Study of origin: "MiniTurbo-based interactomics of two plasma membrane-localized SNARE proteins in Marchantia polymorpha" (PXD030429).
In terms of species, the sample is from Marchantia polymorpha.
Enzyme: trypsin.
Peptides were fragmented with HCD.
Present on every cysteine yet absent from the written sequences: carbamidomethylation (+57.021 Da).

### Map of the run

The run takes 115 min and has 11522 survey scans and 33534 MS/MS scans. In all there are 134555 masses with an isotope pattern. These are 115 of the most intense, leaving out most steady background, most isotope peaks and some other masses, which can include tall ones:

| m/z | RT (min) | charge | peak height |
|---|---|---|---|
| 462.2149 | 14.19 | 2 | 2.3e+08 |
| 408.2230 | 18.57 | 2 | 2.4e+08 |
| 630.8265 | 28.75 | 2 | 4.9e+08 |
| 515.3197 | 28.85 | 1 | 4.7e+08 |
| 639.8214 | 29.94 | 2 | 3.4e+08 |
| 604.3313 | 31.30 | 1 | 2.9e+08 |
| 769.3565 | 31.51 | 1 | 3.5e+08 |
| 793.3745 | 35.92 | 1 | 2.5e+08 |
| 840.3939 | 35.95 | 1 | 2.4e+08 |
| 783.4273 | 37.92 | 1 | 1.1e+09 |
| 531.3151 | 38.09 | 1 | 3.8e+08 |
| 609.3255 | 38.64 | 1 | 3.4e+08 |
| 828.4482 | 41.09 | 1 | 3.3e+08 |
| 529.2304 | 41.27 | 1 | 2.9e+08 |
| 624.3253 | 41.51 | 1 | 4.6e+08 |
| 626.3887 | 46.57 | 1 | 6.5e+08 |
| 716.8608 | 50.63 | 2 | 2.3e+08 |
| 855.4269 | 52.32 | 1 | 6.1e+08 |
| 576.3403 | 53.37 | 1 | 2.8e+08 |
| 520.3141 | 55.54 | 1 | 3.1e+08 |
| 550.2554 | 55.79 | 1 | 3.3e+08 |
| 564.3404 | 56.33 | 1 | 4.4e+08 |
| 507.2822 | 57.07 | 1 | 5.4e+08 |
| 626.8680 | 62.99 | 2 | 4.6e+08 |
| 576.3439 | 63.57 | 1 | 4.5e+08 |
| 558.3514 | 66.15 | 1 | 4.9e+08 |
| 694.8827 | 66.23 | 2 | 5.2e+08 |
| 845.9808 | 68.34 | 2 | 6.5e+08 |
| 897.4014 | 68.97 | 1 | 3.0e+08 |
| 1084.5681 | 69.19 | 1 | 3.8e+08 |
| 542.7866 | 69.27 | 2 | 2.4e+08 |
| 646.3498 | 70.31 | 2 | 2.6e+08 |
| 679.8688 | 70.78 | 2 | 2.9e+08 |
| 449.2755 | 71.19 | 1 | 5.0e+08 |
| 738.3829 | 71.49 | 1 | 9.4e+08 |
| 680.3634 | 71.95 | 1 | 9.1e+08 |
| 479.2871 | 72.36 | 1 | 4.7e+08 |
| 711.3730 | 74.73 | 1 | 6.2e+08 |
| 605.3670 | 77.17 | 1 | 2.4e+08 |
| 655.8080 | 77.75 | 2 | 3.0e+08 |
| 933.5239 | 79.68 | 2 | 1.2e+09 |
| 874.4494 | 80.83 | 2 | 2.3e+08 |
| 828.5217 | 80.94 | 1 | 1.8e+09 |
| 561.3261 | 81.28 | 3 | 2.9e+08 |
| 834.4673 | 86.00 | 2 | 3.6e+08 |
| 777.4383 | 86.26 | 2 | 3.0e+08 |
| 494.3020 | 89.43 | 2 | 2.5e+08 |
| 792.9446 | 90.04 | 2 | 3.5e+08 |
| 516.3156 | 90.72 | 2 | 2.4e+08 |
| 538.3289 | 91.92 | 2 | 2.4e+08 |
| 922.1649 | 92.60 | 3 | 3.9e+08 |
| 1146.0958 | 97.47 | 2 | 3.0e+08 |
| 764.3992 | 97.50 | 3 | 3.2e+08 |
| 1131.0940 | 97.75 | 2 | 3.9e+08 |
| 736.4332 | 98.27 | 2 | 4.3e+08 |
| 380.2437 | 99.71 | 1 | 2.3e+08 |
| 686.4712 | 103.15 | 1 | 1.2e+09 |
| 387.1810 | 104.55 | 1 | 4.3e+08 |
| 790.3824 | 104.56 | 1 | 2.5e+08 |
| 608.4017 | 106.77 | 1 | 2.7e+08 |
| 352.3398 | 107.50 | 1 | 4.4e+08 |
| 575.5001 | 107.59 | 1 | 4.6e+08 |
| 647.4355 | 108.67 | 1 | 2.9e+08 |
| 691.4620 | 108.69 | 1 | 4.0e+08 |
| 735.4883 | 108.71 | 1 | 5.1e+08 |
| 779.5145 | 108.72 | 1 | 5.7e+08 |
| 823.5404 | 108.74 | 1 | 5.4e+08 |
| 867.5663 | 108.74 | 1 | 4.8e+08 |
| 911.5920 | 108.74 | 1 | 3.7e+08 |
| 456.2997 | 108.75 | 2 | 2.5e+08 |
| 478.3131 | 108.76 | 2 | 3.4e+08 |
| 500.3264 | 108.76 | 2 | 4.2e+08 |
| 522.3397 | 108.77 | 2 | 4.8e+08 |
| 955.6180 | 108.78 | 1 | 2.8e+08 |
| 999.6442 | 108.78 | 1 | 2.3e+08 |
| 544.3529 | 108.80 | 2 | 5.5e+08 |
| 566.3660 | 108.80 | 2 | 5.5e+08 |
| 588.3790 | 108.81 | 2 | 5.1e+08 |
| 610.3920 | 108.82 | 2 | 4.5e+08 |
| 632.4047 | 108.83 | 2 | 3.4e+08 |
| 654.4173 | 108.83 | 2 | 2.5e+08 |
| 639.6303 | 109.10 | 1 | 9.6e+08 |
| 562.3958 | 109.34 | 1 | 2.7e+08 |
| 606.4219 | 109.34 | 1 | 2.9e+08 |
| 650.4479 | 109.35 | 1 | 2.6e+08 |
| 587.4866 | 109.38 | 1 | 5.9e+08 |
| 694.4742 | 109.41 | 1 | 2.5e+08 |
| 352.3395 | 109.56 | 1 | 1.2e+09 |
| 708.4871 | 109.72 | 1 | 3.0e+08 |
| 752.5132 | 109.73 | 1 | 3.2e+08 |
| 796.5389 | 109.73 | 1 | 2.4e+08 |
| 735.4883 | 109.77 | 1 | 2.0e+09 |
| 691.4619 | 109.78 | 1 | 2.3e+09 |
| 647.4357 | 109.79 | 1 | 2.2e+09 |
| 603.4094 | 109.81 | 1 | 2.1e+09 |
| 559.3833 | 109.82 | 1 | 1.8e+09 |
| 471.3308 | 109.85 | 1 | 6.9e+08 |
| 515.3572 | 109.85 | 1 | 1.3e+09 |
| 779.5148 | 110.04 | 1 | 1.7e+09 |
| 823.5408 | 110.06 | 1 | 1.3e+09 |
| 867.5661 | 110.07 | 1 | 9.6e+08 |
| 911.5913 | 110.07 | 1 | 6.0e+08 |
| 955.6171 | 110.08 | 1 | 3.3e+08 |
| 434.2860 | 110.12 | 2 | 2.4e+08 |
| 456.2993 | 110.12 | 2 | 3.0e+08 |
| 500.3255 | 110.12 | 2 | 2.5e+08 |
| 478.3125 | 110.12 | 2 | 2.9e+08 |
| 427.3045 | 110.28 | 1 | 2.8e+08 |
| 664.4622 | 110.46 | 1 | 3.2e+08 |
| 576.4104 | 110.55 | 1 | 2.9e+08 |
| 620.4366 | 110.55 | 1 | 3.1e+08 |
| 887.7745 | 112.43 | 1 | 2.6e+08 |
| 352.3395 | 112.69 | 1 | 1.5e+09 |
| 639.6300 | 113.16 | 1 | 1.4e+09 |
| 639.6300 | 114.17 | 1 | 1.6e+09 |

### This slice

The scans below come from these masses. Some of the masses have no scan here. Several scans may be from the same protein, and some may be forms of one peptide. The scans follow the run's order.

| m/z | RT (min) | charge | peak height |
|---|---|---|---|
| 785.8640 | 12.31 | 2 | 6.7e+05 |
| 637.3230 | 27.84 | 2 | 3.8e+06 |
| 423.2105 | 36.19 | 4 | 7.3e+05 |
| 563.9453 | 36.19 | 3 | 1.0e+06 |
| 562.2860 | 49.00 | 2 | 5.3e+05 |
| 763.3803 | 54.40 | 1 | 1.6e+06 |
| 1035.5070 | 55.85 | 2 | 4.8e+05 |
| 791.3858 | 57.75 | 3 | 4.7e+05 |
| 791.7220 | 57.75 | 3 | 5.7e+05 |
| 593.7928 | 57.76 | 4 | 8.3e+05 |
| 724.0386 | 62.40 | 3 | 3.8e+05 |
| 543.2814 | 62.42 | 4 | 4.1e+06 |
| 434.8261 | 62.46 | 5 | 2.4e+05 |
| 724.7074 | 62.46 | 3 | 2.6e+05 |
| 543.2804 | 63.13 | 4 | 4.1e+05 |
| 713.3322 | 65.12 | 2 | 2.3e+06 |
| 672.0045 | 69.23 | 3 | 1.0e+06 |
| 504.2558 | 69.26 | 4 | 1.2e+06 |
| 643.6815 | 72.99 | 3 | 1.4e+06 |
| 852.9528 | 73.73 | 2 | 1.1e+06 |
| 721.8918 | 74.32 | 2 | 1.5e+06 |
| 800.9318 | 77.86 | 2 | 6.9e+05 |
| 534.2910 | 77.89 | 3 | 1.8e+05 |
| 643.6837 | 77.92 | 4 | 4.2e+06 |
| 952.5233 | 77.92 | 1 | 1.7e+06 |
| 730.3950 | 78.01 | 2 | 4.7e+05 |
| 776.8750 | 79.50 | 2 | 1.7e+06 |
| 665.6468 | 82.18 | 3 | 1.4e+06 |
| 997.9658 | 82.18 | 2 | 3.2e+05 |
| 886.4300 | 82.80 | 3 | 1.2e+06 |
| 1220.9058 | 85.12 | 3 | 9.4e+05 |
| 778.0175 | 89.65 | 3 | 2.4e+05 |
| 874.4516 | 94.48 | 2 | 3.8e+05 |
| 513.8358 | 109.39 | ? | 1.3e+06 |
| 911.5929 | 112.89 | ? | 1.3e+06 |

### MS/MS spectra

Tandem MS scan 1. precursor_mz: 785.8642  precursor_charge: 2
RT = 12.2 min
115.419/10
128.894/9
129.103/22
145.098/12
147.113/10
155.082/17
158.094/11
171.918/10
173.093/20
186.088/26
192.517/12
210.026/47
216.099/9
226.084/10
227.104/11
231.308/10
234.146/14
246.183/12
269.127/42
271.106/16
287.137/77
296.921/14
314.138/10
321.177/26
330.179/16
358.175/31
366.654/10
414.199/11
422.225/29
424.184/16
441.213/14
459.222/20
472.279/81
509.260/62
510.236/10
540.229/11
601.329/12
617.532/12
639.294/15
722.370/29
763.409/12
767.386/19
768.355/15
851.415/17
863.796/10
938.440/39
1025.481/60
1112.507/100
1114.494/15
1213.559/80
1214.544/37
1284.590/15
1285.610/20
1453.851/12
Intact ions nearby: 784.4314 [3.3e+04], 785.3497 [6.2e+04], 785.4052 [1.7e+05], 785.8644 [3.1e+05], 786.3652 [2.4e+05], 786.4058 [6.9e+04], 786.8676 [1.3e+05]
Candidates:
1. ATNATSSSENVSTSSK 99%
From: Uncharacterized protein (AXG93_3818s1290, A0A176VII8)
Assigned peaks: 1112.507 y11, 1213.559 y12, 287.137 b3, 509.260 y5, 1025.481 y10, 269.127 b3-H2O, 938.440 y9, 358.175 b4, 422.225 y4, 722.370 y7, 186.088 internal NA, 321.177 y3, 129.103 y1-H2O, 173.093 b2, 459.222 b5, 155.082 b2-H2O, 851.415 y8, 330.179 a4, 1284.590 y13, 441.213 b5-H2O, 234.146 y2, 145.098 a2, 158.094 internal NA-CO, 147.113 y1, 216.099 internal TN

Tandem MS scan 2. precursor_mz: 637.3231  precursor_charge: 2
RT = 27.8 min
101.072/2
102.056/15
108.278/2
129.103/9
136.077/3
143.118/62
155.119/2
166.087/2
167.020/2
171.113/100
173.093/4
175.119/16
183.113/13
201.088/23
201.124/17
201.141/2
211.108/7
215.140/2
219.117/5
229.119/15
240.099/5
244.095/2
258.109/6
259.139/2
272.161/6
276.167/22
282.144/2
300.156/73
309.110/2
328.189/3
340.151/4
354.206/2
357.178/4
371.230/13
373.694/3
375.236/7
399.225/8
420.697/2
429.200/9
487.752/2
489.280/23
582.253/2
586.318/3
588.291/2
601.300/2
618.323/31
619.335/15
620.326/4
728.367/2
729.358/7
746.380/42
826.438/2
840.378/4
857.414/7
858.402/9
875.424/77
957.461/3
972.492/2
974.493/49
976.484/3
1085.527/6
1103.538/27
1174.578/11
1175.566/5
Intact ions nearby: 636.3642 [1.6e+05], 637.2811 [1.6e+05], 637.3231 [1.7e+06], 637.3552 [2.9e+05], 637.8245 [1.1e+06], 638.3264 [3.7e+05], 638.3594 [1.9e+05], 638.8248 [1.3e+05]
Candidates:
1. VAEVEQENVTR 99%
From: Uncharacterized protein (AXG93_3818s1290, A0A176VII8)
Assigned peaks: 171.113 b2, 875.424 y7, 300.156 b3, 143.118 a2, 974.493 y8, 746.380 y6, 618.323 y5, 1103.538 y9, 201.088 internal AE, 489.280 y4, 276.167 y2, 201.124 internal VT, 175.119 y1, 102.056 immonium E, 229.119 internal EV, 371.230 a4, 183.113 internal VT-H2O, 1174.578 y10, 429.200 internal AEVE, 858.402 y7-NH3, 399.225 b4, 857.414 y7-H2O, 375.236 y3, 211.108 internal EV-H2O, 729.358 y6-NH3, 258.109 internal EQ, 272.161 a3, 1085.527 y9-H2O, 240.099 internal EQ-H2O, 357.178 internal VEQ, 173.093 internal AE-CO, 373.694 y6^2, 957.461 y8-NH3, 728.367 y6-H2O, 101.072 immonium Q, 282.144 b3-H2O, 487.752 y8^2, 601.300 y5-NH3, 244.095 internal EN, 259.139 y2-NH3

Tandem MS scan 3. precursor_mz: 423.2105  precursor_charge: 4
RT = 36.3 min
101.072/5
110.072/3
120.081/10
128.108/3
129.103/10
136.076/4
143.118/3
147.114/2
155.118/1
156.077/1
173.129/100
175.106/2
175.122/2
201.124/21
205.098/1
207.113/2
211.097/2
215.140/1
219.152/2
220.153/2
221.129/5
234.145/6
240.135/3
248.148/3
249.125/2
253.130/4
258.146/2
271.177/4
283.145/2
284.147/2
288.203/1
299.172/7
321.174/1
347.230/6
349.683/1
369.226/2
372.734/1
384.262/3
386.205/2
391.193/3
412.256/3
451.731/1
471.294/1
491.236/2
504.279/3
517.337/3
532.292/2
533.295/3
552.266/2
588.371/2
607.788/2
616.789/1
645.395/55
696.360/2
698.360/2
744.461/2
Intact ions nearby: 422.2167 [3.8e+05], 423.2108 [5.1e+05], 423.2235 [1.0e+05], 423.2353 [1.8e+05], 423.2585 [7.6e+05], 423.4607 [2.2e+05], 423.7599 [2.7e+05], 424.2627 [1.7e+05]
Candidates:
1. SLEKEGGSGFGHISER 99%
From: Uncharacterized protein (AXG93_3818s1290, A0A176VII8)
Assigned peaks: 173.129 a2, 201.124 b2, 120.081 immonium F, 504.279 y4, 391.193 y3, 110.072 immonium H, 698.360 y6, 552.266 y11^2, 175.122 y1, 607.788 y12-H2O^2, 205.098 internal GF, 451.731 y8^2, 616.789 y12^2, 349.683 y6^2, 321.174 y5^2
Probable second peptide in the scan: TVGAGIISK (2+), giving 147.114 y1, 234.145 y2, 258.146 b3, 347.230 y3, 386.205 b5, 517.337 y5, 588.371 y6, 645.395 y7, 744.461 y8

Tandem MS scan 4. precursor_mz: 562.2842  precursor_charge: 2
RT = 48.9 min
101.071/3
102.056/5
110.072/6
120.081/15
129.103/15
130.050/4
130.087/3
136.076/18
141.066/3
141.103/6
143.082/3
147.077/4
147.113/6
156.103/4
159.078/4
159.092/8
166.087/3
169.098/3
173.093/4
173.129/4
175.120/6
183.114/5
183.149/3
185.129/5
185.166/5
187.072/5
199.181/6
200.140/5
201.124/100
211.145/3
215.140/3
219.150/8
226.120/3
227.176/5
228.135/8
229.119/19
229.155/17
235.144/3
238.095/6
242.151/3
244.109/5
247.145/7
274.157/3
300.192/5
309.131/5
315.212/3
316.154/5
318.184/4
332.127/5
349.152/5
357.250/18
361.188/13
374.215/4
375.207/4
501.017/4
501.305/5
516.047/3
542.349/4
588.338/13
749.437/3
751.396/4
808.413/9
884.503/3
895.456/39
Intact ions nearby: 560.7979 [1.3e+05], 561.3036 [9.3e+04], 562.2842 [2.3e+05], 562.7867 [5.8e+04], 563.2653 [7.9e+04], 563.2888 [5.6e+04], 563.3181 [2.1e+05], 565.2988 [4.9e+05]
Candidates:
1. DISGYSGSPLK 99%
From: Uncharacterized protein (AXG93_3818s1290, A0A176VII8)
Assigned peaks: 201.124 a2, 895.456 y9, 229.119 b2, 357.250 y3, 136.076 immonium Y, 129.103 y1-H2O, 588.338 y6, 147.113 y1, 501.305 y5, 316.154 b3, 751.396 y7, 242.151 y5-H2O^2, 130.087 y1-NH3, 211.145 internal PL, 183.149 internal PL-CO

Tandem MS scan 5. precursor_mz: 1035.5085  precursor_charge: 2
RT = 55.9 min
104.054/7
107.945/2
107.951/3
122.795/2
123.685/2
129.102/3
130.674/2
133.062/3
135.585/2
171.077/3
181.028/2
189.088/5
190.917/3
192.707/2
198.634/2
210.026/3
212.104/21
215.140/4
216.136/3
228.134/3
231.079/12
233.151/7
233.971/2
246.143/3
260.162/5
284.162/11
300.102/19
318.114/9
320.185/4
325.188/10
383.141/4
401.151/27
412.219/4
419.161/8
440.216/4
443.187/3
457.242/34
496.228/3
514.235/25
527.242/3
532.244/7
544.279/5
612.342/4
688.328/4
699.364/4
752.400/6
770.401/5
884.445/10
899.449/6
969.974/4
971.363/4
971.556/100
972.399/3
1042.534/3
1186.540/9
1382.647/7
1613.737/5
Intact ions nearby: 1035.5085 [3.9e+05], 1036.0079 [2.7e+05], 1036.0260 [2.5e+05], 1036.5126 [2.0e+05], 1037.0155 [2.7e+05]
Candidates:
1. SKEGPLSAEGTEPVGSSPNIN 99%
From: Uncharacterized protein (AXG93_3818s1290, A0A176VII8)
Assigned peaks: 457.242 y4, 884.445 y9, 325.188 internal PNI, 1186.540 b12, 899.449 b9, 752.400 b8-H2O, 1613.737 b17, 770.401 b8, 544.279 y5, 699.364 b7, 440.216 y4-NH3, 688.328 y7, 612.342 b6, 412.219 internal KEGP, 527.242 y5-NH3, 133.062 y1, 216.136 b2, 246.143 y2, 228.134 y2-H2O

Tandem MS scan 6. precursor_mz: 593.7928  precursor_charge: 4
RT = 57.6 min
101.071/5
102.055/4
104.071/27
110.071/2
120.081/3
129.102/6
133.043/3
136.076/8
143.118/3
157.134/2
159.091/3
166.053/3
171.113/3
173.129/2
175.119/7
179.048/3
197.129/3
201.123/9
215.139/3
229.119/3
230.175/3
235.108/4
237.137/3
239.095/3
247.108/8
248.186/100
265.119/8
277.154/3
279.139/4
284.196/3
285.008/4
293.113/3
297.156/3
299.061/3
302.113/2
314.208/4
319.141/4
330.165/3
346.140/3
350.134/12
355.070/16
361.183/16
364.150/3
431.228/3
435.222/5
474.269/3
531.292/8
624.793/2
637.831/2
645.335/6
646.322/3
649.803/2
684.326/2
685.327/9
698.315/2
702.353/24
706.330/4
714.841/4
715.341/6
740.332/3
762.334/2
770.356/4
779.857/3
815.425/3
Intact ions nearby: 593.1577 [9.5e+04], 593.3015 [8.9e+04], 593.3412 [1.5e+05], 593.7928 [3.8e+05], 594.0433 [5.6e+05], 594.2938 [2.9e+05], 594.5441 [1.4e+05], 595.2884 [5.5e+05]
Candidates:
1. EYAISHEKLEDNQIGNGLGER 99%
From: Uncharacterized protein (AXG93_3818s1290, A0A176VII8)
Assigned peaks: 702.353 y7, 361.183 y3, 685.327 y7-NH3, 531.292 y5, 136.076 immonium Y, 265.119 a2, 175.119 y1, 715.341 b12^2, 645.335 y6, 101.071 immonium Q, 435.222 internal YAIS, 770.356 b13-H2O^2, 102.055 a1, 706.330 b12-H2O^2, 346.140 b3-H2O, 474.269 y4, 364.150 b3, 293.113 b2, 649.803 b11-NH3^2, 110.071 immonium H

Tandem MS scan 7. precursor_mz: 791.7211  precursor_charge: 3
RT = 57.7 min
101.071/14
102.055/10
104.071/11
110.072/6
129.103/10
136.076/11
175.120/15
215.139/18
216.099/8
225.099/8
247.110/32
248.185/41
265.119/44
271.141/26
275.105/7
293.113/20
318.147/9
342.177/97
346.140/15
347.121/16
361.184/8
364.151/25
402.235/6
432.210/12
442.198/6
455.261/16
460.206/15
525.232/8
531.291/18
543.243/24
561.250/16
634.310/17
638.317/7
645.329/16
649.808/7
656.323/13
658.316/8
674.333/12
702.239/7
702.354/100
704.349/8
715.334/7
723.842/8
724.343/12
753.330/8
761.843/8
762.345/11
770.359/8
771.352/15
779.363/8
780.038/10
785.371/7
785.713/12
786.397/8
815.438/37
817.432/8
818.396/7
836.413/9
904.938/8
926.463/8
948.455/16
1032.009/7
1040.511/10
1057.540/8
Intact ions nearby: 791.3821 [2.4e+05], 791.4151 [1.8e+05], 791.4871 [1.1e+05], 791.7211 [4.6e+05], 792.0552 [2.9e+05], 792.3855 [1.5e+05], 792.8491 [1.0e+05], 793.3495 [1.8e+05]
Candidates:
1. EYAISHEKLEDNQIGNGLGER via the M+1 peak 99%
From: Uncharacterized protein (AXG93_3818s1290, A0A176VII8)
Assigned peaks: 702.354 y7, 342.177 internal IGNG, 265.119 a2, 815.438 y8, 364.151 b3, 293.113 b2, 531.291 y5, 645.329 y6, 948.455 y17^2, 346.140 b3-H2O, 175.120 y1, 101.071 immonium Q, 785.713 p-NH3^3, 136.076 immonium Y, 102.055 a1, 1040.511 y19^2, 836.413 y15^2, 225.099 internal SH, 779.363 b13^2, 904.938 y16^2, 926.463 y9-NH3, 361.184 y3, 770.359 b13-H2O^2, 1057.540 y10, 658.316 b11^2, 649.808 b11-NH3^2, 715.334 b12^2, 275.105 b2-H2O, 1032.009 y19-NH3^2, 785.371 p-H2O^3, 110.072 immonium H

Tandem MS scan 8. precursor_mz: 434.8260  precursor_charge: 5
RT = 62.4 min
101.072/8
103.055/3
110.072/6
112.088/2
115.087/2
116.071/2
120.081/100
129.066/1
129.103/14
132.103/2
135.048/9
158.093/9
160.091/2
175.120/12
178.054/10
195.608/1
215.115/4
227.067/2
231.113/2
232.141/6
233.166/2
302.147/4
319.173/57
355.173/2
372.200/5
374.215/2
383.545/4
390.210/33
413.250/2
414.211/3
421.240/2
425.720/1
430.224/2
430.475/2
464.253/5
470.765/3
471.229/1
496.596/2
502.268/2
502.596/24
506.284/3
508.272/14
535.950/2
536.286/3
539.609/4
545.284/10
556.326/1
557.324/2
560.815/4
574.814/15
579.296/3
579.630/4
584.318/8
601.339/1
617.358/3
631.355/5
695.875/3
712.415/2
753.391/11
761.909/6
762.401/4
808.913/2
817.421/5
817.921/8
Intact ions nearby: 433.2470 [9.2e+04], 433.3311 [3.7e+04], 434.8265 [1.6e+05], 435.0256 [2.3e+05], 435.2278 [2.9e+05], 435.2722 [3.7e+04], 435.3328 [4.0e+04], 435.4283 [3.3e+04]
Candidates:
1. RQEGLKLDAHLEDQFASGR 99%
From: 40S ribosomal protein S8 (AXG93_4343s1180, A0A176VVF4)
Assigned peaks: 120.081 immonium F, 319.173 y3, 390.210 y4, 502.596 b13^3, 574.814 b10^2, 175.120 y1, 753.391 b13^2, 545.284 b14^3, 158.093 y1-NH3, 584.318 b5, 101.072 immonium Q, 817.921 b14^2 isotope, 110.072 immonium H, 232.141 y2, 372.200 y4-H2O, 631.355 b11^2, 464.253 b12^3, 817.421 b14^2, 302.147 y3-NH3, 215.115 y2-NH3, 383.545 b10^3, 470.765 b8^2, 695.875 b12^2, 506.284 b9^2, 414.211 b3, 160.091 y3^2, 112.088 immonium R-NH3, 413.250 b7^2, 808.913 b14-NH3^2, 421.240 b11^3, 712.415 b6, 195.608 y4^2, 471.229 b4

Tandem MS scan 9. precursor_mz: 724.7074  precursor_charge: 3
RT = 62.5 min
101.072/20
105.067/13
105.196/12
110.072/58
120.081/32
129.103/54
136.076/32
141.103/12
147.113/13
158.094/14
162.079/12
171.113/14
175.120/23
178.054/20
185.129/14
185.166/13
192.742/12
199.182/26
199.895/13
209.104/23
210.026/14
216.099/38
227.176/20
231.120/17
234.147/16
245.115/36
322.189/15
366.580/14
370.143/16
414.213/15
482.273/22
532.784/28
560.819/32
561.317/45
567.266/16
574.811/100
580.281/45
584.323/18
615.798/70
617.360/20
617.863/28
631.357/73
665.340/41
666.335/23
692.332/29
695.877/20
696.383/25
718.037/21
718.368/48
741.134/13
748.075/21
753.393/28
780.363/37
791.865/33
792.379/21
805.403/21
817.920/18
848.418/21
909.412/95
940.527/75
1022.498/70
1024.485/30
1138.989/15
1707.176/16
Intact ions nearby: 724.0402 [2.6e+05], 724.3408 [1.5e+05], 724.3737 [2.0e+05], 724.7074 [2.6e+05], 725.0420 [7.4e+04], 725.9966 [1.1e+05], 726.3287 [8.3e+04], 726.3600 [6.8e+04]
Candidates:
1. RQEGLKLDAHLEDQFASGR via the M+2 peak 99%
From: 40S ribosomal protein S8 (AXG93_4343s1180, A0A176VVF4)
Assigned peaks: 574.811 b10^2, 909.412 y8, 940.527 b8, 631.357 b11^2, 615.798 y11^2, 1022.498 y9, 110.072 immonium H, 718.368 p-NH3^3, 580.281 y10^2, 665.340 y6, 216.099 internal ASG, 780.363 y7, 120.081 immonium F, 753.393 b13^2, 696.383 b12^2 isotope, 209.104 internal AH, 175.120 y1, 718.037 p-H2O^3, 101.072 immonium Q, 695.877 b12^2, 584.323 b5, 322.189 internal AHL, 414.213 b3, 158.094 y1-NH3, 171.113 internal GL

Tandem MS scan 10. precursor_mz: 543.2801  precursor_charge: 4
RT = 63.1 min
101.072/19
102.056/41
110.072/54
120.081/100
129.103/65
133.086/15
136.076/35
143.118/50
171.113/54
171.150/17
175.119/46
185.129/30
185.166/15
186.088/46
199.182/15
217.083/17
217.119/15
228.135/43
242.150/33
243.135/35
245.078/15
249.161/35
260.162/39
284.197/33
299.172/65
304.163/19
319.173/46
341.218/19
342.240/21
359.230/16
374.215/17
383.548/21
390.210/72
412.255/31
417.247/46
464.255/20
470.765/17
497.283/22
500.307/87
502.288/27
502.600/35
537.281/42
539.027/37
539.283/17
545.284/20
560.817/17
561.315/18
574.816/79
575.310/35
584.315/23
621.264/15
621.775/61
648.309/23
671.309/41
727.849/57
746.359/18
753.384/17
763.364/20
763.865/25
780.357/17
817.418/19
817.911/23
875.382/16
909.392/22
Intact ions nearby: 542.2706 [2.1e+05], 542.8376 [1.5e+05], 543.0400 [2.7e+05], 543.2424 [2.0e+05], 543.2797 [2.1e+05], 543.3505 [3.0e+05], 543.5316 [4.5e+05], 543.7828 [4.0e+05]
The same neutral mass as scan 8, in a different charge state. Recurring here: that scan's b12^3, b13^2, b13^3, b14^2, b14^3, y1, y3 and y4.
Candidates:
1. RQEGLKLDAHLEDQFASGR 99%
From: 40S ribosomal protein S8 (AXG93_4343s1180, A0A176VVF4)
Assigned peaks: 120.081 immonium F, 574.816 b10^2, 390.210 y4, 110.072 immonium H, 175.119 y1, 319.173 y3, 537.281 y5, 102.056 immonium E, 539.027 p-NH3^4, 502.600 b13^3, 648.309 y6-NH3, 584.315 b5, 909.392 y8, 497.283 b9-H2O^2, 383.548 b10^3, 464.255 b12^3, 545.284 b14^3, 817.418 b14^2, 101.072 immonium Q, 780.357 y7, 753.384 b13^2, 470.765 b8^2

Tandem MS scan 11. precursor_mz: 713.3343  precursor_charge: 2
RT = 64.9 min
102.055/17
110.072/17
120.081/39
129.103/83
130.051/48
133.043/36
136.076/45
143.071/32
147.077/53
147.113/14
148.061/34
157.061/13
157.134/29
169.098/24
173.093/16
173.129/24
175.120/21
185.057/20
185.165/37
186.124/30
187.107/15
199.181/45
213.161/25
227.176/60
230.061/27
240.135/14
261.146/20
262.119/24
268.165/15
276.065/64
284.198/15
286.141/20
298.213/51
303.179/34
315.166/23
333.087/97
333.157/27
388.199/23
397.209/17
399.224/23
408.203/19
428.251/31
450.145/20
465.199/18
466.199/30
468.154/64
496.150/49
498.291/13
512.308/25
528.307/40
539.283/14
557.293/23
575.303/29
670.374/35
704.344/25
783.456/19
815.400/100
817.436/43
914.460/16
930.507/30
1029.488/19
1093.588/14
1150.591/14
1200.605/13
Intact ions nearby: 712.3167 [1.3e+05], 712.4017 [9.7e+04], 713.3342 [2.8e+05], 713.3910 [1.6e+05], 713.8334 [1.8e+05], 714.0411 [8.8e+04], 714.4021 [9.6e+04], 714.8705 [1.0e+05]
Candidates:
1. CDGYILEGKELE 99%
From: 40S ribosomal protein S8 (AXG93_4343s1180, A0A176VVF4)
Assigned peaks: 333.087 b3, 468.154 a4, 276.065 b2, 496.150 b4, 130.051 y1-H2O, 136.076 immonium Y, 817.436 y7, 133.043 a1, 148.061 y1, 428.251 internal LEGK, 930.507 y8, 575.303 y5, 704.344 y6, 315.166 internal EGK, 557.293 y5-H2O, 261.146 y2, 102.055 immonium E, 1093.588 y9, 1150.591 y10

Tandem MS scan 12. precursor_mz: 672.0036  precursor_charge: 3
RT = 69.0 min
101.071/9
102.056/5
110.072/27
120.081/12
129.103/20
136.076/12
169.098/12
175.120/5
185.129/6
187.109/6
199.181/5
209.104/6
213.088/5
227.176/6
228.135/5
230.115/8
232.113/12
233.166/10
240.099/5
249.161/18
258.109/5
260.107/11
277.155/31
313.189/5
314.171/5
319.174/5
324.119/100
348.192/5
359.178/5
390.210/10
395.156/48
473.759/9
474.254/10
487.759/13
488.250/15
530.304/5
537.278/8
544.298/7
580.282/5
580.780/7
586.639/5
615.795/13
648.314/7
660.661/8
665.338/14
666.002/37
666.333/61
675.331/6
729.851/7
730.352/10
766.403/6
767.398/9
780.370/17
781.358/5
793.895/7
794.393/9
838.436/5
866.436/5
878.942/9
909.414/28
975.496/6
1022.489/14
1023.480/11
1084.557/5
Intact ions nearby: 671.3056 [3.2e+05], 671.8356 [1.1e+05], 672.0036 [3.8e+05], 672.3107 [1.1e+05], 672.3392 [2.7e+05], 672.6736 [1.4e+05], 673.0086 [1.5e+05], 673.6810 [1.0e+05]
Compared with scan 10, this peptide measures about 156.10 Da lighter. Shared peaks include scan 10's y1, y3, y4, y5 and y7. Moved by the same mass, divided by the ion's charge: scan 10's b13^2 to 675.331 (b12^2 here).
Candidates:
1. QEGLKLDAHLEDQFASGR 99%
From: 40S ribosomal protein S8 (AXG93_4343s1180, A0A176VVF4)
Assigned peaks: 666.333 p-NH3^3, 666.002 p-H2O^3, 909.414 y8, 110.072 immonium H, 780.370 y7, 488.250 b9-NH3^2, 1022.489 y9, 665.338 y6, 615.795 y11^2, 487.759 b9-H2O^2, 120.081 immonium F, 390.210 y4, 730.352 b13-H2O^2, 794.393 y14^2 isotope, 101.071 a1, 767.398 b7-NH3, 878.942 y16^2, 537.278 y5, 230.115 a2, 729.851 y13^2, 580.780 y10^2 isotope, 793.895 y14^2, 648.314 y6-NH3, 544.298 b10-H2O^2, 766.403 b7-H2O, 209.104 internal AH, 975.496 b9-NH3, 675.331 b12^2, 258.109 b2, 102.056 immonium E, 838.436 b8-NH3, 240.099 b2-H2O, 580.282 y10^2, 175.120 y1, 319.174 y3

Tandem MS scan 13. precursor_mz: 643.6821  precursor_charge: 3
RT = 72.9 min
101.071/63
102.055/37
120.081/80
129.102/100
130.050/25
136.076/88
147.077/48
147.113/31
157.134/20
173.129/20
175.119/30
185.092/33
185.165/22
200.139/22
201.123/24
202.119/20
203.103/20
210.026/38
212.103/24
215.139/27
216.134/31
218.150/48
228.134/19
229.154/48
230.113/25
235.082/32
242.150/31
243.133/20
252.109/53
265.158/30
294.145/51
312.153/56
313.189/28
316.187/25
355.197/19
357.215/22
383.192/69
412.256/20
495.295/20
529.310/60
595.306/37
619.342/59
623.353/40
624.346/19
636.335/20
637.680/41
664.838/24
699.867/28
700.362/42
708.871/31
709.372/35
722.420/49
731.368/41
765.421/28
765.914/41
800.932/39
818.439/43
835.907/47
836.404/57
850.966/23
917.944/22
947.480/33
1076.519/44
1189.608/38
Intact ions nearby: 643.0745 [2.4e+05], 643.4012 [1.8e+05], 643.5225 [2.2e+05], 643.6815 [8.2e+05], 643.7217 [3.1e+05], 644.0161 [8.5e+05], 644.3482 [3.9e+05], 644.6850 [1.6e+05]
Candidates:
1. QTVALQVLEEAQGSKEAK 99%
From: Uncharacterized protein (AXG93_3818s1290, A0A176VII8)
Assigned peaks: 129.102 y1-H2O, 383.192 b4-NH3, 101.071 a1, 619.342 y6, 312.153 b3-NH3, 722.420 b7-H2O, 218.150 y2, 1076.519 y10, 818.439 y8, 700.362 y13-NH3^2, 637.680 p-H2O^3, 623.353 b6-H2O, 800.932 y15^2, 1189.608 y11, 102.055 immonium E, 595.306 y11^2, 709.372 y13^2 isotope, 947.480 y9, 708.871 y13^2, 147.113 y1, 242.150 internal LQ, 216.134 internal SK, 313.189 internal ALQ, 699.867 y13-H2O^2, 215.139 internal LE-CO, 230.113 b2, 212.103 b2-H2O, 201.123 y2-NH3, 200.139 y2-H2O, 636.335 y12-NH3^2, 243.133 internal LE, 412.256 internal VALQ, 202.119 a2, 495.295 b5-H2O, 228.134 internal QV

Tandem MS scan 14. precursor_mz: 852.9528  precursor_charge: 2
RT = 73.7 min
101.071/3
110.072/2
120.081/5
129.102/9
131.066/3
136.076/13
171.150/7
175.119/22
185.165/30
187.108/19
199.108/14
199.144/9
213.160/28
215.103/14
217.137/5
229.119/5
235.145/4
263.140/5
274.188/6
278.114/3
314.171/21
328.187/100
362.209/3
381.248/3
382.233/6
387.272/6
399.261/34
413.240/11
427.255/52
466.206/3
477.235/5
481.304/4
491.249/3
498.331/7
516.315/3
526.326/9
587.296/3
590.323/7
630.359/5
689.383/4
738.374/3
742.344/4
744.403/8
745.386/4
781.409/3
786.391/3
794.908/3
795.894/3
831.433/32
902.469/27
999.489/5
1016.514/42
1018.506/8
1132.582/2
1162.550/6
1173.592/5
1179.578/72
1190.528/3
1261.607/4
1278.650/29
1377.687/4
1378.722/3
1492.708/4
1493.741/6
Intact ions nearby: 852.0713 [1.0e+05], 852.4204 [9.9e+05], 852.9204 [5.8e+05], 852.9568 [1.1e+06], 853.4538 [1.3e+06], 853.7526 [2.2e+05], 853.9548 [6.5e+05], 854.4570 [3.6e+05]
Candidates:
1. VLDVVYNASNNELVR 99%
From: 40S ribosomal protein S8 (AXG93_4343s1180, A0A176VVF4)
Assigned peaks: 328.187 b3, 1179.578 y10, 427.255 b4, 1016.514 y9, 399.261 a4, 831.433 y7, 185.165 a2, 1278.650 y11, 213.160 b2, 902.469 y8, 175.119 y1, 314.171 internal DVV, 187.108 internal DV-CO, 215.103 internal DV, 136.076 immonium Y, 526.326 b5, 199.144 internal VV, 744.403 y6, 498.331 a5, 171.150 internal VV-CO, 387.272 y3, 1162.550 y10-NH3, 274.188 y2, 999.489 y9-NH3, 630.359 y5, 263.140 internal VY, 477.235 internal DVVY, 229.119 internal LD, 235.145 internal VY-CO, 689.383 b6, 794.908 y14-NH3^2, 362.209 internal VVY, 516.315 y4, 278.114 internal YN

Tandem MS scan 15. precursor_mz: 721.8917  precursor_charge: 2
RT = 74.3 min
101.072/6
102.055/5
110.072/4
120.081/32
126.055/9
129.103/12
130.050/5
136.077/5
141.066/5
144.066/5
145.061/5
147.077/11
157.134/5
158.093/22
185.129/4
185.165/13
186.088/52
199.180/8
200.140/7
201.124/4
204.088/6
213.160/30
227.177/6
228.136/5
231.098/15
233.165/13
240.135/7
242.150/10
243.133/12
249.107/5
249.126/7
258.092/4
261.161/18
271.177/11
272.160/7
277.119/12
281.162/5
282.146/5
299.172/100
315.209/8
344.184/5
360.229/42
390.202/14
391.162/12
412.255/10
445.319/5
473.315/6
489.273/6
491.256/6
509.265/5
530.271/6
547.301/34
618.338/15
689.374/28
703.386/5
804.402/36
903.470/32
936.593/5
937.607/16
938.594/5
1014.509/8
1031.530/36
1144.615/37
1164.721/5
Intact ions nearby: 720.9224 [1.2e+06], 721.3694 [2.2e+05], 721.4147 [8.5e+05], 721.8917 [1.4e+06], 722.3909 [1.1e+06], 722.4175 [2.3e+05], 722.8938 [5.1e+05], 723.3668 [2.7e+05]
Candidates:
1. NAIIQVDAAPFRQ 99%
From: 40S ribosomal protein S8 (AXG93_4343s1180, A0A176VVF4)
Assigned peaks: 299.172 b3, 186.088 b2, 1144.615 y10, 804.402 y7, 1031.530 y9, 547.301 y4, 120.081 immonium F, 903.470 y8, 689.374 y6, 158.093 a2, 618.338 y5, 147.077 y1, 271.177 a3, 242.150 internal IQ, 412.255 b4, 199.180 internal II-CO, 1014.509 y9-NH3, 200.140 internal QV-CO, 240.135 internal AAP, 101.072 immonium Q, 530.271 y4-NH3, 227.177 internal II, 130.050 y1-NH3, 157.134 internal AI-CO, 282.146 b3-NH3, 281.162 b3-H2O, 228.136 internal QV, 185.129 internal AI

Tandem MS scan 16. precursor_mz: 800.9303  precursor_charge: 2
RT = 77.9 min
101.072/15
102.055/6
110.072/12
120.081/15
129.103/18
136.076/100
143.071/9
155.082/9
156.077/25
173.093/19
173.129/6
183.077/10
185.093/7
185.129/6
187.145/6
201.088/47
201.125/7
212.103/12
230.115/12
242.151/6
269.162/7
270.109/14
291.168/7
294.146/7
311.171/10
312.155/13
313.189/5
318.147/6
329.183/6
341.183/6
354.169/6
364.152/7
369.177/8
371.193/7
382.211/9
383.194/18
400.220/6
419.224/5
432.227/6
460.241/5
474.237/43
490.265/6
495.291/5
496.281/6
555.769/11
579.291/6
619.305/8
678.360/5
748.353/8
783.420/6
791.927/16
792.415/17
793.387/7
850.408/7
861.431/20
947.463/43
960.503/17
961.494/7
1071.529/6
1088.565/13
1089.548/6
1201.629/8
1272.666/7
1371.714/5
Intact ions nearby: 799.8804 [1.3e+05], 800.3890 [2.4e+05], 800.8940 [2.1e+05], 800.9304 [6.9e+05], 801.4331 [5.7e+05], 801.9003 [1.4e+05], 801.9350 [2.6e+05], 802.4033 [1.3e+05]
Relative to scan 13, the neutral mass is about 328.18 Da lighter. Shared peaks include scan 13's b2. Moved by the same mass: scan 13's y6 to 291.168 (y3 here), y8 to 490.265 (y5 here), y9 to 619.305 (y6 here), y10 to 748.353 (y7 here), y11 to 861.431 (y8 here).
Candidates:
1. QTVALQVLEEAQGSK 99%
From: Uncharacterized protein (AXG93_3818s1290, A0A176VII8)
Assigned peaks: 861.431 y8, 383.194 b4-NH3, 129.103 y1-H2O, 792.415 p-NH3^2, 960.503 y9, 791.927 p-H2O^2, 101.072 a1, 312.155 b3-NH3, 1088.565 y10, 212.103 b2-H2O, 230.115 b2, 311.171 b3-H2O, 382.211 b4-H2O, 748.353 y7, 619.305 y6, 1201.629 y11, 1272.666 y12, 291.168 y3, 496.281 b5-NH3, 1071.529 y10-NH3, 400.220 b4, 329.183 b3, 102.055 immonium E, 490.265 y5, 495.291 b5-H2O, 419.224 y4, 313.189 internal ALQ

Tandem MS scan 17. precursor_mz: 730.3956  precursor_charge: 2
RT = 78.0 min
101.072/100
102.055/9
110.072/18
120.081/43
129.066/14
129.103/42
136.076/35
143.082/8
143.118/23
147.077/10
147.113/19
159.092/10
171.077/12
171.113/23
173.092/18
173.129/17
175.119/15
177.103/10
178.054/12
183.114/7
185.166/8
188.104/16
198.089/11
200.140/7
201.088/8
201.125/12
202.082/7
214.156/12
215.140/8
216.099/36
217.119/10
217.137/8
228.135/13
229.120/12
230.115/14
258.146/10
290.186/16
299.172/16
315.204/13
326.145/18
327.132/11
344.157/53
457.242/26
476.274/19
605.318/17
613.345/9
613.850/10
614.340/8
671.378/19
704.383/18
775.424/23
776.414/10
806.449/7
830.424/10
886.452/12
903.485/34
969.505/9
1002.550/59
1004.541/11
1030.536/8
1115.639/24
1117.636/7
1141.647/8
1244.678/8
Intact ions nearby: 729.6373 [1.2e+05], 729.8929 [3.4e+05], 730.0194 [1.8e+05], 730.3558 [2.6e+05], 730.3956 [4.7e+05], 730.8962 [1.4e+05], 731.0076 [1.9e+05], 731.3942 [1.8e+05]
Candidates:
1. NTQIVQAVESLEK via the M+1 peak 99%
From: Uncharacterized protein (AXG93_3818s1290, A0A176VII8)
Assigned peaks: 101.072 immonium Q, 1002.550 y9, 344.157 b3, 129.103 y1-H2O, 216.099 b2, 903.485 y8, 457.242 b4, 1115.639 y10, 775.424 y7, 476.274 y4, 147.113 y1, 326.145 b3-H2O, 704.383 y6, 605.318 y5, 299.172 internal VQA, 188.104 a2, 886.452 y8-NH3, 327.132 b3-NH3, 198.089 b2-H2O, 613.850 y11-H2O^2 isotope, 258.146 y2-H2O, 102.055 immonium E, 613.345 y11-H2O^2

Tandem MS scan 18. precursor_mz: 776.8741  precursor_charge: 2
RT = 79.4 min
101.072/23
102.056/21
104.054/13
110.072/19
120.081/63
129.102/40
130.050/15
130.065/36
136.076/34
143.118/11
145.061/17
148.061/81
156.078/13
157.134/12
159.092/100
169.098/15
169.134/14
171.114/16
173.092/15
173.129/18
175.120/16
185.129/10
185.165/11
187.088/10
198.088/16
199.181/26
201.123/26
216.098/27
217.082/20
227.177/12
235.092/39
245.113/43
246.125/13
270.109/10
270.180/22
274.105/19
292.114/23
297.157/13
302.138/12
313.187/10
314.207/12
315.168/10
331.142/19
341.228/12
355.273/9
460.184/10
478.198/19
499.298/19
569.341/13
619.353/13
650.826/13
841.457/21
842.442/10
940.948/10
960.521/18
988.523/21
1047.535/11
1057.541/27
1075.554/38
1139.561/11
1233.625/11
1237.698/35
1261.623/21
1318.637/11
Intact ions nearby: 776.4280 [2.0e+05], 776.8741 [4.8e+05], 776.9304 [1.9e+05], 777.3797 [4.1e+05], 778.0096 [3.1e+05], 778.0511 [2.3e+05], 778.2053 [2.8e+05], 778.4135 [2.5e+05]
Candidates:
1. ALRLDTGNFSWGSE 99%
From: 40S ribosomal protein S8 (AXG93_4343s1180, A0A176VVF4)
Assigned peaks: 159.092 immonium W, 148.061 y1, 120.081 immonium F, 235.092 y2, 1075.554 b10, 1057.541 b10-H2O, 292.114 y3, 841.457 b8, 102.056 immonium E, 1261.623 b11, 988.523 b9, 217.082 y2-H2O, 478.198 y4, 274.105 y3-H2O, 331.142 internal SWG, 960.521 a9, 145.061 internal GS, 130.050 y1-H2O, 650.826 b12-H2O^2, 569.341 b5, 341.228 b3, 157.134 a2, 460.184 y4-H2O, 185.129 b2

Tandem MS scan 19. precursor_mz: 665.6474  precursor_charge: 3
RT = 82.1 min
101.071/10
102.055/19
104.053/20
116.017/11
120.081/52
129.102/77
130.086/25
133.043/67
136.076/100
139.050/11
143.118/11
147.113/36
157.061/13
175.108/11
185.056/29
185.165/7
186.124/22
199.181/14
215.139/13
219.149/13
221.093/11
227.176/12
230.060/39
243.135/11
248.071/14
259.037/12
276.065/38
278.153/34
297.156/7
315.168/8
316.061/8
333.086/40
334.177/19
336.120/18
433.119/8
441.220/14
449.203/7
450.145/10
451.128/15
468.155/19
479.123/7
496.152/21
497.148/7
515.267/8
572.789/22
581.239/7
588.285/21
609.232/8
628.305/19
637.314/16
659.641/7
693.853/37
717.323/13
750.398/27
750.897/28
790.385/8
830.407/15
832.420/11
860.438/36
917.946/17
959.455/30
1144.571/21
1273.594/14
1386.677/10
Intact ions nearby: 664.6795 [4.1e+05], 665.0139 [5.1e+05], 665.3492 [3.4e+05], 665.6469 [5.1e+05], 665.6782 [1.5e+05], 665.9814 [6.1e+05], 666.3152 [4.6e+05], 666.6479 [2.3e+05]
Relative to scan 11, the neutral mass is about 569.27 Da heavier. The peaks in common include scan 11's b2, b3 and b4. Shifted by that mass: scan 11's y1 to 717.323 (y5 here), y2 to 830.407 (y6 here), y5 to 1144.571 (y9 here).
Candidates:
1. CDGYILEGKELEFYMK 99%
From: 40S ribosomal protein S8 (AXG93_4343s1180, A0A176VVF4)
Assigned peaks: 136.076 immonium Y, 129.102 y1-H2O, 133.043 a1, 120.081 immonium F, 333.086 b3, 276.065 b2, 693.853 y11^2, 860.438 y14^2, 147.113 y1, 278.153 y2, 959.455 y7, 750.897 y12^2 isotope, 750.398 y12^2, 130.086 y1-NH3, 186.124 internal GK, 572.789 y9^2, 588.285 y4, 496.152 b4, 1144.571 y9, 104.053 immonium M, 468.155 a4, 334.177 internal GYI, 628.305 y10-H2O^2, 102.055 immonium E, 336.120 internal DGY, 917.946 y15^2, 637.314 y10^2, 830.407 y6, 248.071 a2, 199.181 internal IL-CO, 441.220 y3, 215.139 internal LE-CO, 717.323 y5, 227.176 internal IL, 243.135 internal LE, 221.093 internal GY, 315.168 internal EGK, 609.232 b5, 659.641 p-H2O^3, 297.156 internal EGK-H2O, 581.239 a5, 449.203 internal DGYI

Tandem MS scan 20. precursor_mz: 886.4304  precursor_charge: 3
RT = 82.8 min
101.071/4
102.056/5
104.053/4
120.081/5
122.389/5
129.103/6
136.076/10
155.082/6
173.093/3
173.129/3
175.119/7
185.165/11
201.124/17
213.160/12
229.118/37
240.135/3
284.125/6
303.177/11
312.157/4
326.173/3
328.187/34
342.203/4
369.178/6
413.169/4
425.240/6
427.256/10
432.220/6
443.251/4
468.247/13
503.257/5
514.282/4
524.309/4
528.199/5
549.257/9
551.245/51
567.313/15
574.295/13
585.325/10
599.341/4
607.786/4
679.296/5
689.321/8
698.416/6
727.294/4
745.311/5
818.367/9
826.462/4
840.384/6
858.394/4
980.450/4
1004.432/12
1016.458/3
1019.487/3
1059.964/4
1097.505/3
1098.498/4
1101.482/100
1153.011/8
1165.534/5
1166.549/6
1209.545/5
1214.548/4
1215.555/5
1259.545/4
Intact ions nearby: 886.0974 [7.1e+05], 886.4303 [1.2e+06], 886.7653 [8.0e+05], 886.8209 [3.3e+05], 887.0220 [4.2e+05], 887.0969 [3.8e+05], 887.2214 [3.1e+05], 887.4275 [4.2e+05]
Candidates:
1. DLVVSAIGAAENSNTLPGEEDAAEGAR via the M+1 peak 95%
From: Uncharacterized protein (AXG93_3818s1290, A0A176VII8)
Assigned peaks: 1101.482 y11, 551.245 y11^2, 229.118 b2, 328.187 b3, 201.124 a2, 567.313 b6-H2O, 574.295 y6, 1004.432 y10, 213.160 internal LV, 185.165 internal LV-CO, 303.177 y3, 585.325 b6, 427.256 b4, 818.367 y8, 689.321 y7, 175.119 y1, 155.082 internal PG, 432.220 y4, 284.125 internal PGE, 698.416 b7, 102.056 immonium E, 503.257 y5, 607.786 y12^2, 826.462 b9, 413.169 internal PGEE, 514.282 b5

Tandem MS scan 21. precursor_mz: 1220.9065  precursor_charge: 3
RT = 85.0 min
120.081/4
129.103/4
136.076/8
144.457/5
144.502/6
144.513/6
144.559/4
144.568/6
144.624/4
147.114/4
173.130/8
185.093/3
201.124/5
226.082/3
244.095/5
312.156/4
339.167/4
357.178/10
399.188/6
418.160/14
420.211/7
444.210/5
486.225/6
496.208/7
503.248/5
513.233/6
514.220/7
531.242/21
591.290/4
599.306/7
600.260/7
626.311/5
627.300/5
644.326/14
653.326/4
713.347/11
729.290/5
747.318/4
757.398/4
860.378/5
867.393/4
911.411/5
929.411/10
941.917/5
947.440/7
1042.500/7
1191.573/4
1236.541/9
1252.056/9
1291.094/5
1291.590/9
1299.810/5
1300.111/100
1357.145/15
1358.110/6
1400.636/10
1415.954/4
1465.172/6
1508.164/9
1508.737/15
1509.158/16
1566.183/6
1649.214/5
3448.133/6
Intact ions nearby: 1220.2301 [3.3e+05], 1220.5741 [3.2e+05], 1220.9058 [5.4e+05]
Candidates:
1. ISSNELSESLPPFSTSTSESCLDAEATRLEGESK via the M+2 peak 60%
From: Uncharacterized protein (AXG93_3818s1290, A0A176VII8), if the peptide is right
Assigned peaks: 1300.111 y24^2, 531.242 b5, 418.160 internal SSNE, 644.326 b6, 713.347 b7-H2O, 357.178 internal NEL, 929.411 b9-H2O, 1291.590 y24-NH3^2, 173.130 a2, 514.220 b5-NH3, 420.211 y4, 947.440 b9, 1042.500 b10-H2O, 513.233 b5-H2O, 627.300 b6-NH3, 1291.094 y24-H2O^2, 503.248 a5, 244.095 internal NE, 626.311 b6-H2O, 444.210 internal SNEL, 201.124 b2, 120.081 immonium F, 147.114 y1, 339.167 internal NEL-H2O, 129.103 y1-H2O, 653.326 y12^2, 226.082 internal NE-H2O

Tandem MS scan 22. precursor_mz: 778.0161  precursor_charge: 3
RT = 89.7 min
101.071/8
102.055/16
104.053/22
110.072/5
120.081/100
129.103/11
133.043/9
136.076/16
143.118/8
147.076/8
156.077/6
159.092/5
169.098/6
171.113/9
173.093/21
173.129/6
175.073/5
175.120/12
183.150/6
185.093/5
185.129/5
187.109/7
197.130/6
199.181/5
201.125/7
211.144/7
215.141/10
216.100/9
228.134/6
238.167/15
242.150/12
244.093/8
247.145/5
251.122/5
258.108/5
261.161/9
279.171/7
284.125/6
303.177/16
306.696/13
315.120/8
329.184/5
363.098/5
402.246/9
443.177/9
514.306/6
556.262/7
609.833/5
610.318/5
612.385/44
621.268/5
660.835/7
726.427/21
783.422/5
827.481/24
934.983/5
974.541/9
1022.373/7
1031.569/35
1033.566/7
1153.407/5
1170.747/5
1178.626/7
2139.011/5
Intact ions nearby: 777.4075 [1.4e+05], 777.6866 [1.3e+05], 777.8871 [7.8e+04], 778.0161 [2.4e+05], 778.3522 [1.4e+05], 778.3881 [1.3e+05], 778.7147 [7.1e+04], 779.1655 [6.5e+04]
Candidates:
1. SSCDSIDGAEMFGFTNPLVQR via the M+1 peak 99%
From: Uncharacterized protein (AXG93_3818s1290, A0A176VII8)
Assigned peaks: 120.081 immonium F, 612.385 y5, 1031.569 y9, 827.481 y7, 104.053 immonium M, 726.427 y6, 102.055 immonium E, 303.177 y2, 306.696 y5^2, 175.120 y1, 974.541 y8, 402.246 y3, 133.043 immonium C(cam), 216.100 internal TN, 244.093 internal DGA, 101.071 immonium Q, 147.076 a2, 211.144 internal PL, 1178.626 y10, 201.125 internal SI, 1022.373 b10, 183.150 internal PL-CO, 173.129 internal SI-CO, 228.134 internal VQ, 258.108 internal GAE, 363.098 internal SCD, 175.073 b2, 1153.407 b11

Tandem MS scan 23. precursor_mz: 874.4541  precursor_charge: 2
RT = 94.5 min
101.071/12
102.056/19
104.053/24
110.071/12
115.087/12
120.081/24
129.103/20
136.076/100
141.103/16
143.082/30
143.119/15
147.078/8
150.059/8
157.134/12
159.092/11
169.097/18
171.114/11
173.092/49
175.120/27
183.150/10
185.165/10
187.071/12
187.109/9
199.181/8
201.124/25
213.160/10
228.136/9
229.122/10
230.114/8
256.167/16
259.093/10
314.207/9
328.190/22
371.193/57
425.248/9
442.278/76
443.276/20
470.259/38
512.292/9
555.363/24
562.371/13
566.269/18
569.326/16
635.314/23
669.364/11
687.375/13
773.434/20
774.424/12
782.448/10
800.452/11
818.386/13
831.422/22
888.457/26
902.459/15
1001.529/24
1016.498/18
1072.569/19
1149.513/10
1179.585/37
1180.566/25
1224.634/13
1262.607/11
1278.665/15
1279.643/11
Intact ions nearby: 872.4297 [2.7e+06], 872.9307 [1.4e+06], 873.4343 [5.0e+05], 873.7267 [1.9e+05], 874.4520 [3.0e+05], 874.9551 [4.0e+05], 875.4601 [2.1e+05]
Relative to scan 14, this peptide measures about 43.00 Da heavier. The peaks in common include scan 14's y1, y7, y8, y9, y10 and y11. Moved by the same mass: that scan's b2 to 256.167, b3 to 371.193, b4 to 470.259, b5 to 569.326.
Candidates:
1. (+43.01)-VLDVVYNASNNELVR 90%
From: 40S ribosomal protein S8 (AXG93_4343s1180, A0A176VVF4)
Assigned peaks: 136.076 immonium Y, 371.193 b3, 470.259 b4, 1179.585 y10, 143.082 b1, 175.120 y1, 328.190 internal LDV, 831.422 y7, 102.056 immonium E, 1016.498 y9, 256.167 b2, 569.326 b5, 902.459 y8, 1278.665 y11, 115.087 a1

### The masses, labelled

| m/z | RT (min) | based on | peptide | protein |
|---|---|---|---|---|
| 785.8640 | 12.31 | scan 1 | ATNATSSSENVSTSSK | Uncharacterized protein (A0A176VII8) |
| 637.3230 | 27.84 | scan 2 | VAEVEQENVTR | Uncharacterized protein (A0A176VII8) |
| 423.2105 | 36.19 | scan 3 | SLEKEGGSGFGHISER | Uncharacterized protein (A0A176VII8) |
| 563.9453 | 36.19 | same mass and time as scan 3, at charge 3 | SLEKEGGSGFGHISER | Uncharacterized protein (A0A176VII8) |
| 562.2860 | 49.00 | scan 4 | DISGYSGSPLK | Uncharacterized protein (A0A176VII8) |
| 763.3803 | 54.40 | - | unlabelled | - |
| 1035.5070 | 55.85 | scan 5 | SKEGPLSAEGTEPVGSSPNIN | Uncharacterized protein (A0A176VII8) |
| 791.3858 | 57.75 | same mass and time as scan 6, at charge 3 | EYAISHEKLEDNQIGNGLGER | Uncharacterized protein (A0A176VII8) |
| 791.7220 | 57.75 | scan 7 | EYAISHEKLEDNQIGNGLGER via the M+1 peak | Uncharacterized protein (A0A176VII8) |
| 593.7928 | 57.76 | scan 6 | EYAISHEKLEDNQIGNGLGER | Uncharacterized protein (A0A176VII8) |
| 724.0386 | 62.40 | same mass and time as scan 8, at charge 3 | RQEGLKLDAHLEDQFASGR | 40S ribosomal protein S8 (A0A176VVF4) |
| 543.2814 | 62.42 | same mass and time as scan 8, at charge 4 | RQEGLKLDAHLEDQFASGR | 40S ribosomal protein S8 (A0A176VVF4) |
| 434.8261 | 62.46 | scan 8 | RQEGLKLDAHLEDQFASGR | 40S ribosomal protein S8 (A0A176VVF4) |
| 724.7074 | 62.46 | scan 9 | RQEGLKLDAHLEDQFASGR via the M+2 peak | 40S ribosomal protein S8 (A0A176VVF4) |
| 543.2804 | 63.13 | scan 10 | RQEGLKLDAHLEDQFASGR | 40S ribosomal protein S8 (A0A176VVF4) |
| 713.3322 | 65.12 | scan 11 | CDGYILEGKELE | 40S ribosomal protein S8 (A0A176VVF4) |
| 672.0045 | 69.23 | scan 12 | QEGLKLDAHLEDQFASGR | 40S ribosomal protein S8 (A0A176VVF4) |
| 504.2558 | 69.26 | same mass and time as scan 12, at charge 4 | QEGLKLDAHLEDQFASGR | 40S ribosomal protein S8 (A0A176VVF4) |
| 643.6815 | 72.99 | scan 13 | QTVALQVLEEAQGSKEAK | Uncharacterized protein (A0A176VII8) |
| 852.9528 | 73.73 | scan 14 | VLDVVYNASNNELVR | 40S ribosomal protein S8 (A0A176VVF4) |
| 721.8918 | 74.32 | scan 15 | NAIIQVDAAPFRQ | 40S ribosomal protein S8 (A0A176VVF4) |
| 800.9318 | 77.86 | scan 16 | QTVALQVLEEAQGSK | Uncharacterized protein (A0A176VII8) |
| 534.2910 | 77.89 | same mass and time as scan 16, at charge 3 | QTVALQVLEEAQGSK | Uncharacterized protein (A0A176VII8) |
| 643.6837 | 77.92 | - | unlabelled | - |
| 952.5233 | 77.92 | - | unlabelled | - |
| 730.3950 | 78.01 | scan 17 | NTQIVQAVESLEK via the M+1 peak | Uncharacterized protein (A0A176VII8) |
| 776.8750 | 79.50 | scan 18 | ALRLDTGNFSWGSE | 40S ribosomal protein S8 (A0A176VVF4) |
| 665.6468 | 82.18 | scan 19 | CDGYILEGKELEFYMK | 40S ribosomal protein S8 (A0A176VVF4) |
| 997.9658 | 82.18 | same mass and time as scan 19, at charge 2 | CDGYILEGKELEFYMK | 40S ribosomal protein S8 (A0A176VVF4) |
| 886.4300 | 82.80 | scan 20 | DLVVSAIGAAENSNTLPGEEDAAEGAR via the M+1 peak | Uncharacterized protein (A0A176VII8) |
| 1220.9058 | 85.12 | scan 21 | ISSNELSESLPPFSTSTSESCLDAEATRLEGESK via the M+2 peak (uncertain) | Uncharacterized protein (A0A176VII8), if the peptide is right |
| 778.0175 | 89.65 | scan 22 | SSCDSIDGAEMFGFTNPLVQR via the M+1 peak | Uncharacterized protein (A0A176VII8) |
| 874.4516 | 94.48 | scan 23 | (+43.01)-VLDVVYNASNNELVR | 40S ribosomal protein S8 (A0A176VVF4) |
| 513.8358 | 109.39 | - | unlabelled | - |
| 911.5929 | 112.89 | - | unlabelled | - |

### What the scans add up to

- Scans 1, 2, 3, 4, 5, 6, 7, 13, 16, 17, 20 and 22: 11 peptides of Uncharacterized protein (AXG93_3818s1290, A0A176VII8). These scans cover residues 106-126, 130-156, 201-218, 278-298, 478-488, 511-526, 599-619, 625-653 and 763-773 of its 2740 residues. Scan 21 may belong here too.
- Scans 8, 9, 10, 11, 12, 14, 15, 18, 19 and 23: 7 peptides of 40S ribosomal protein S8 (AXG93_4343s1180, A0A176VVF4). These scans cover residues 58-71, 79-93, 100-112, 157-175 and 190-205 of its 219 residues.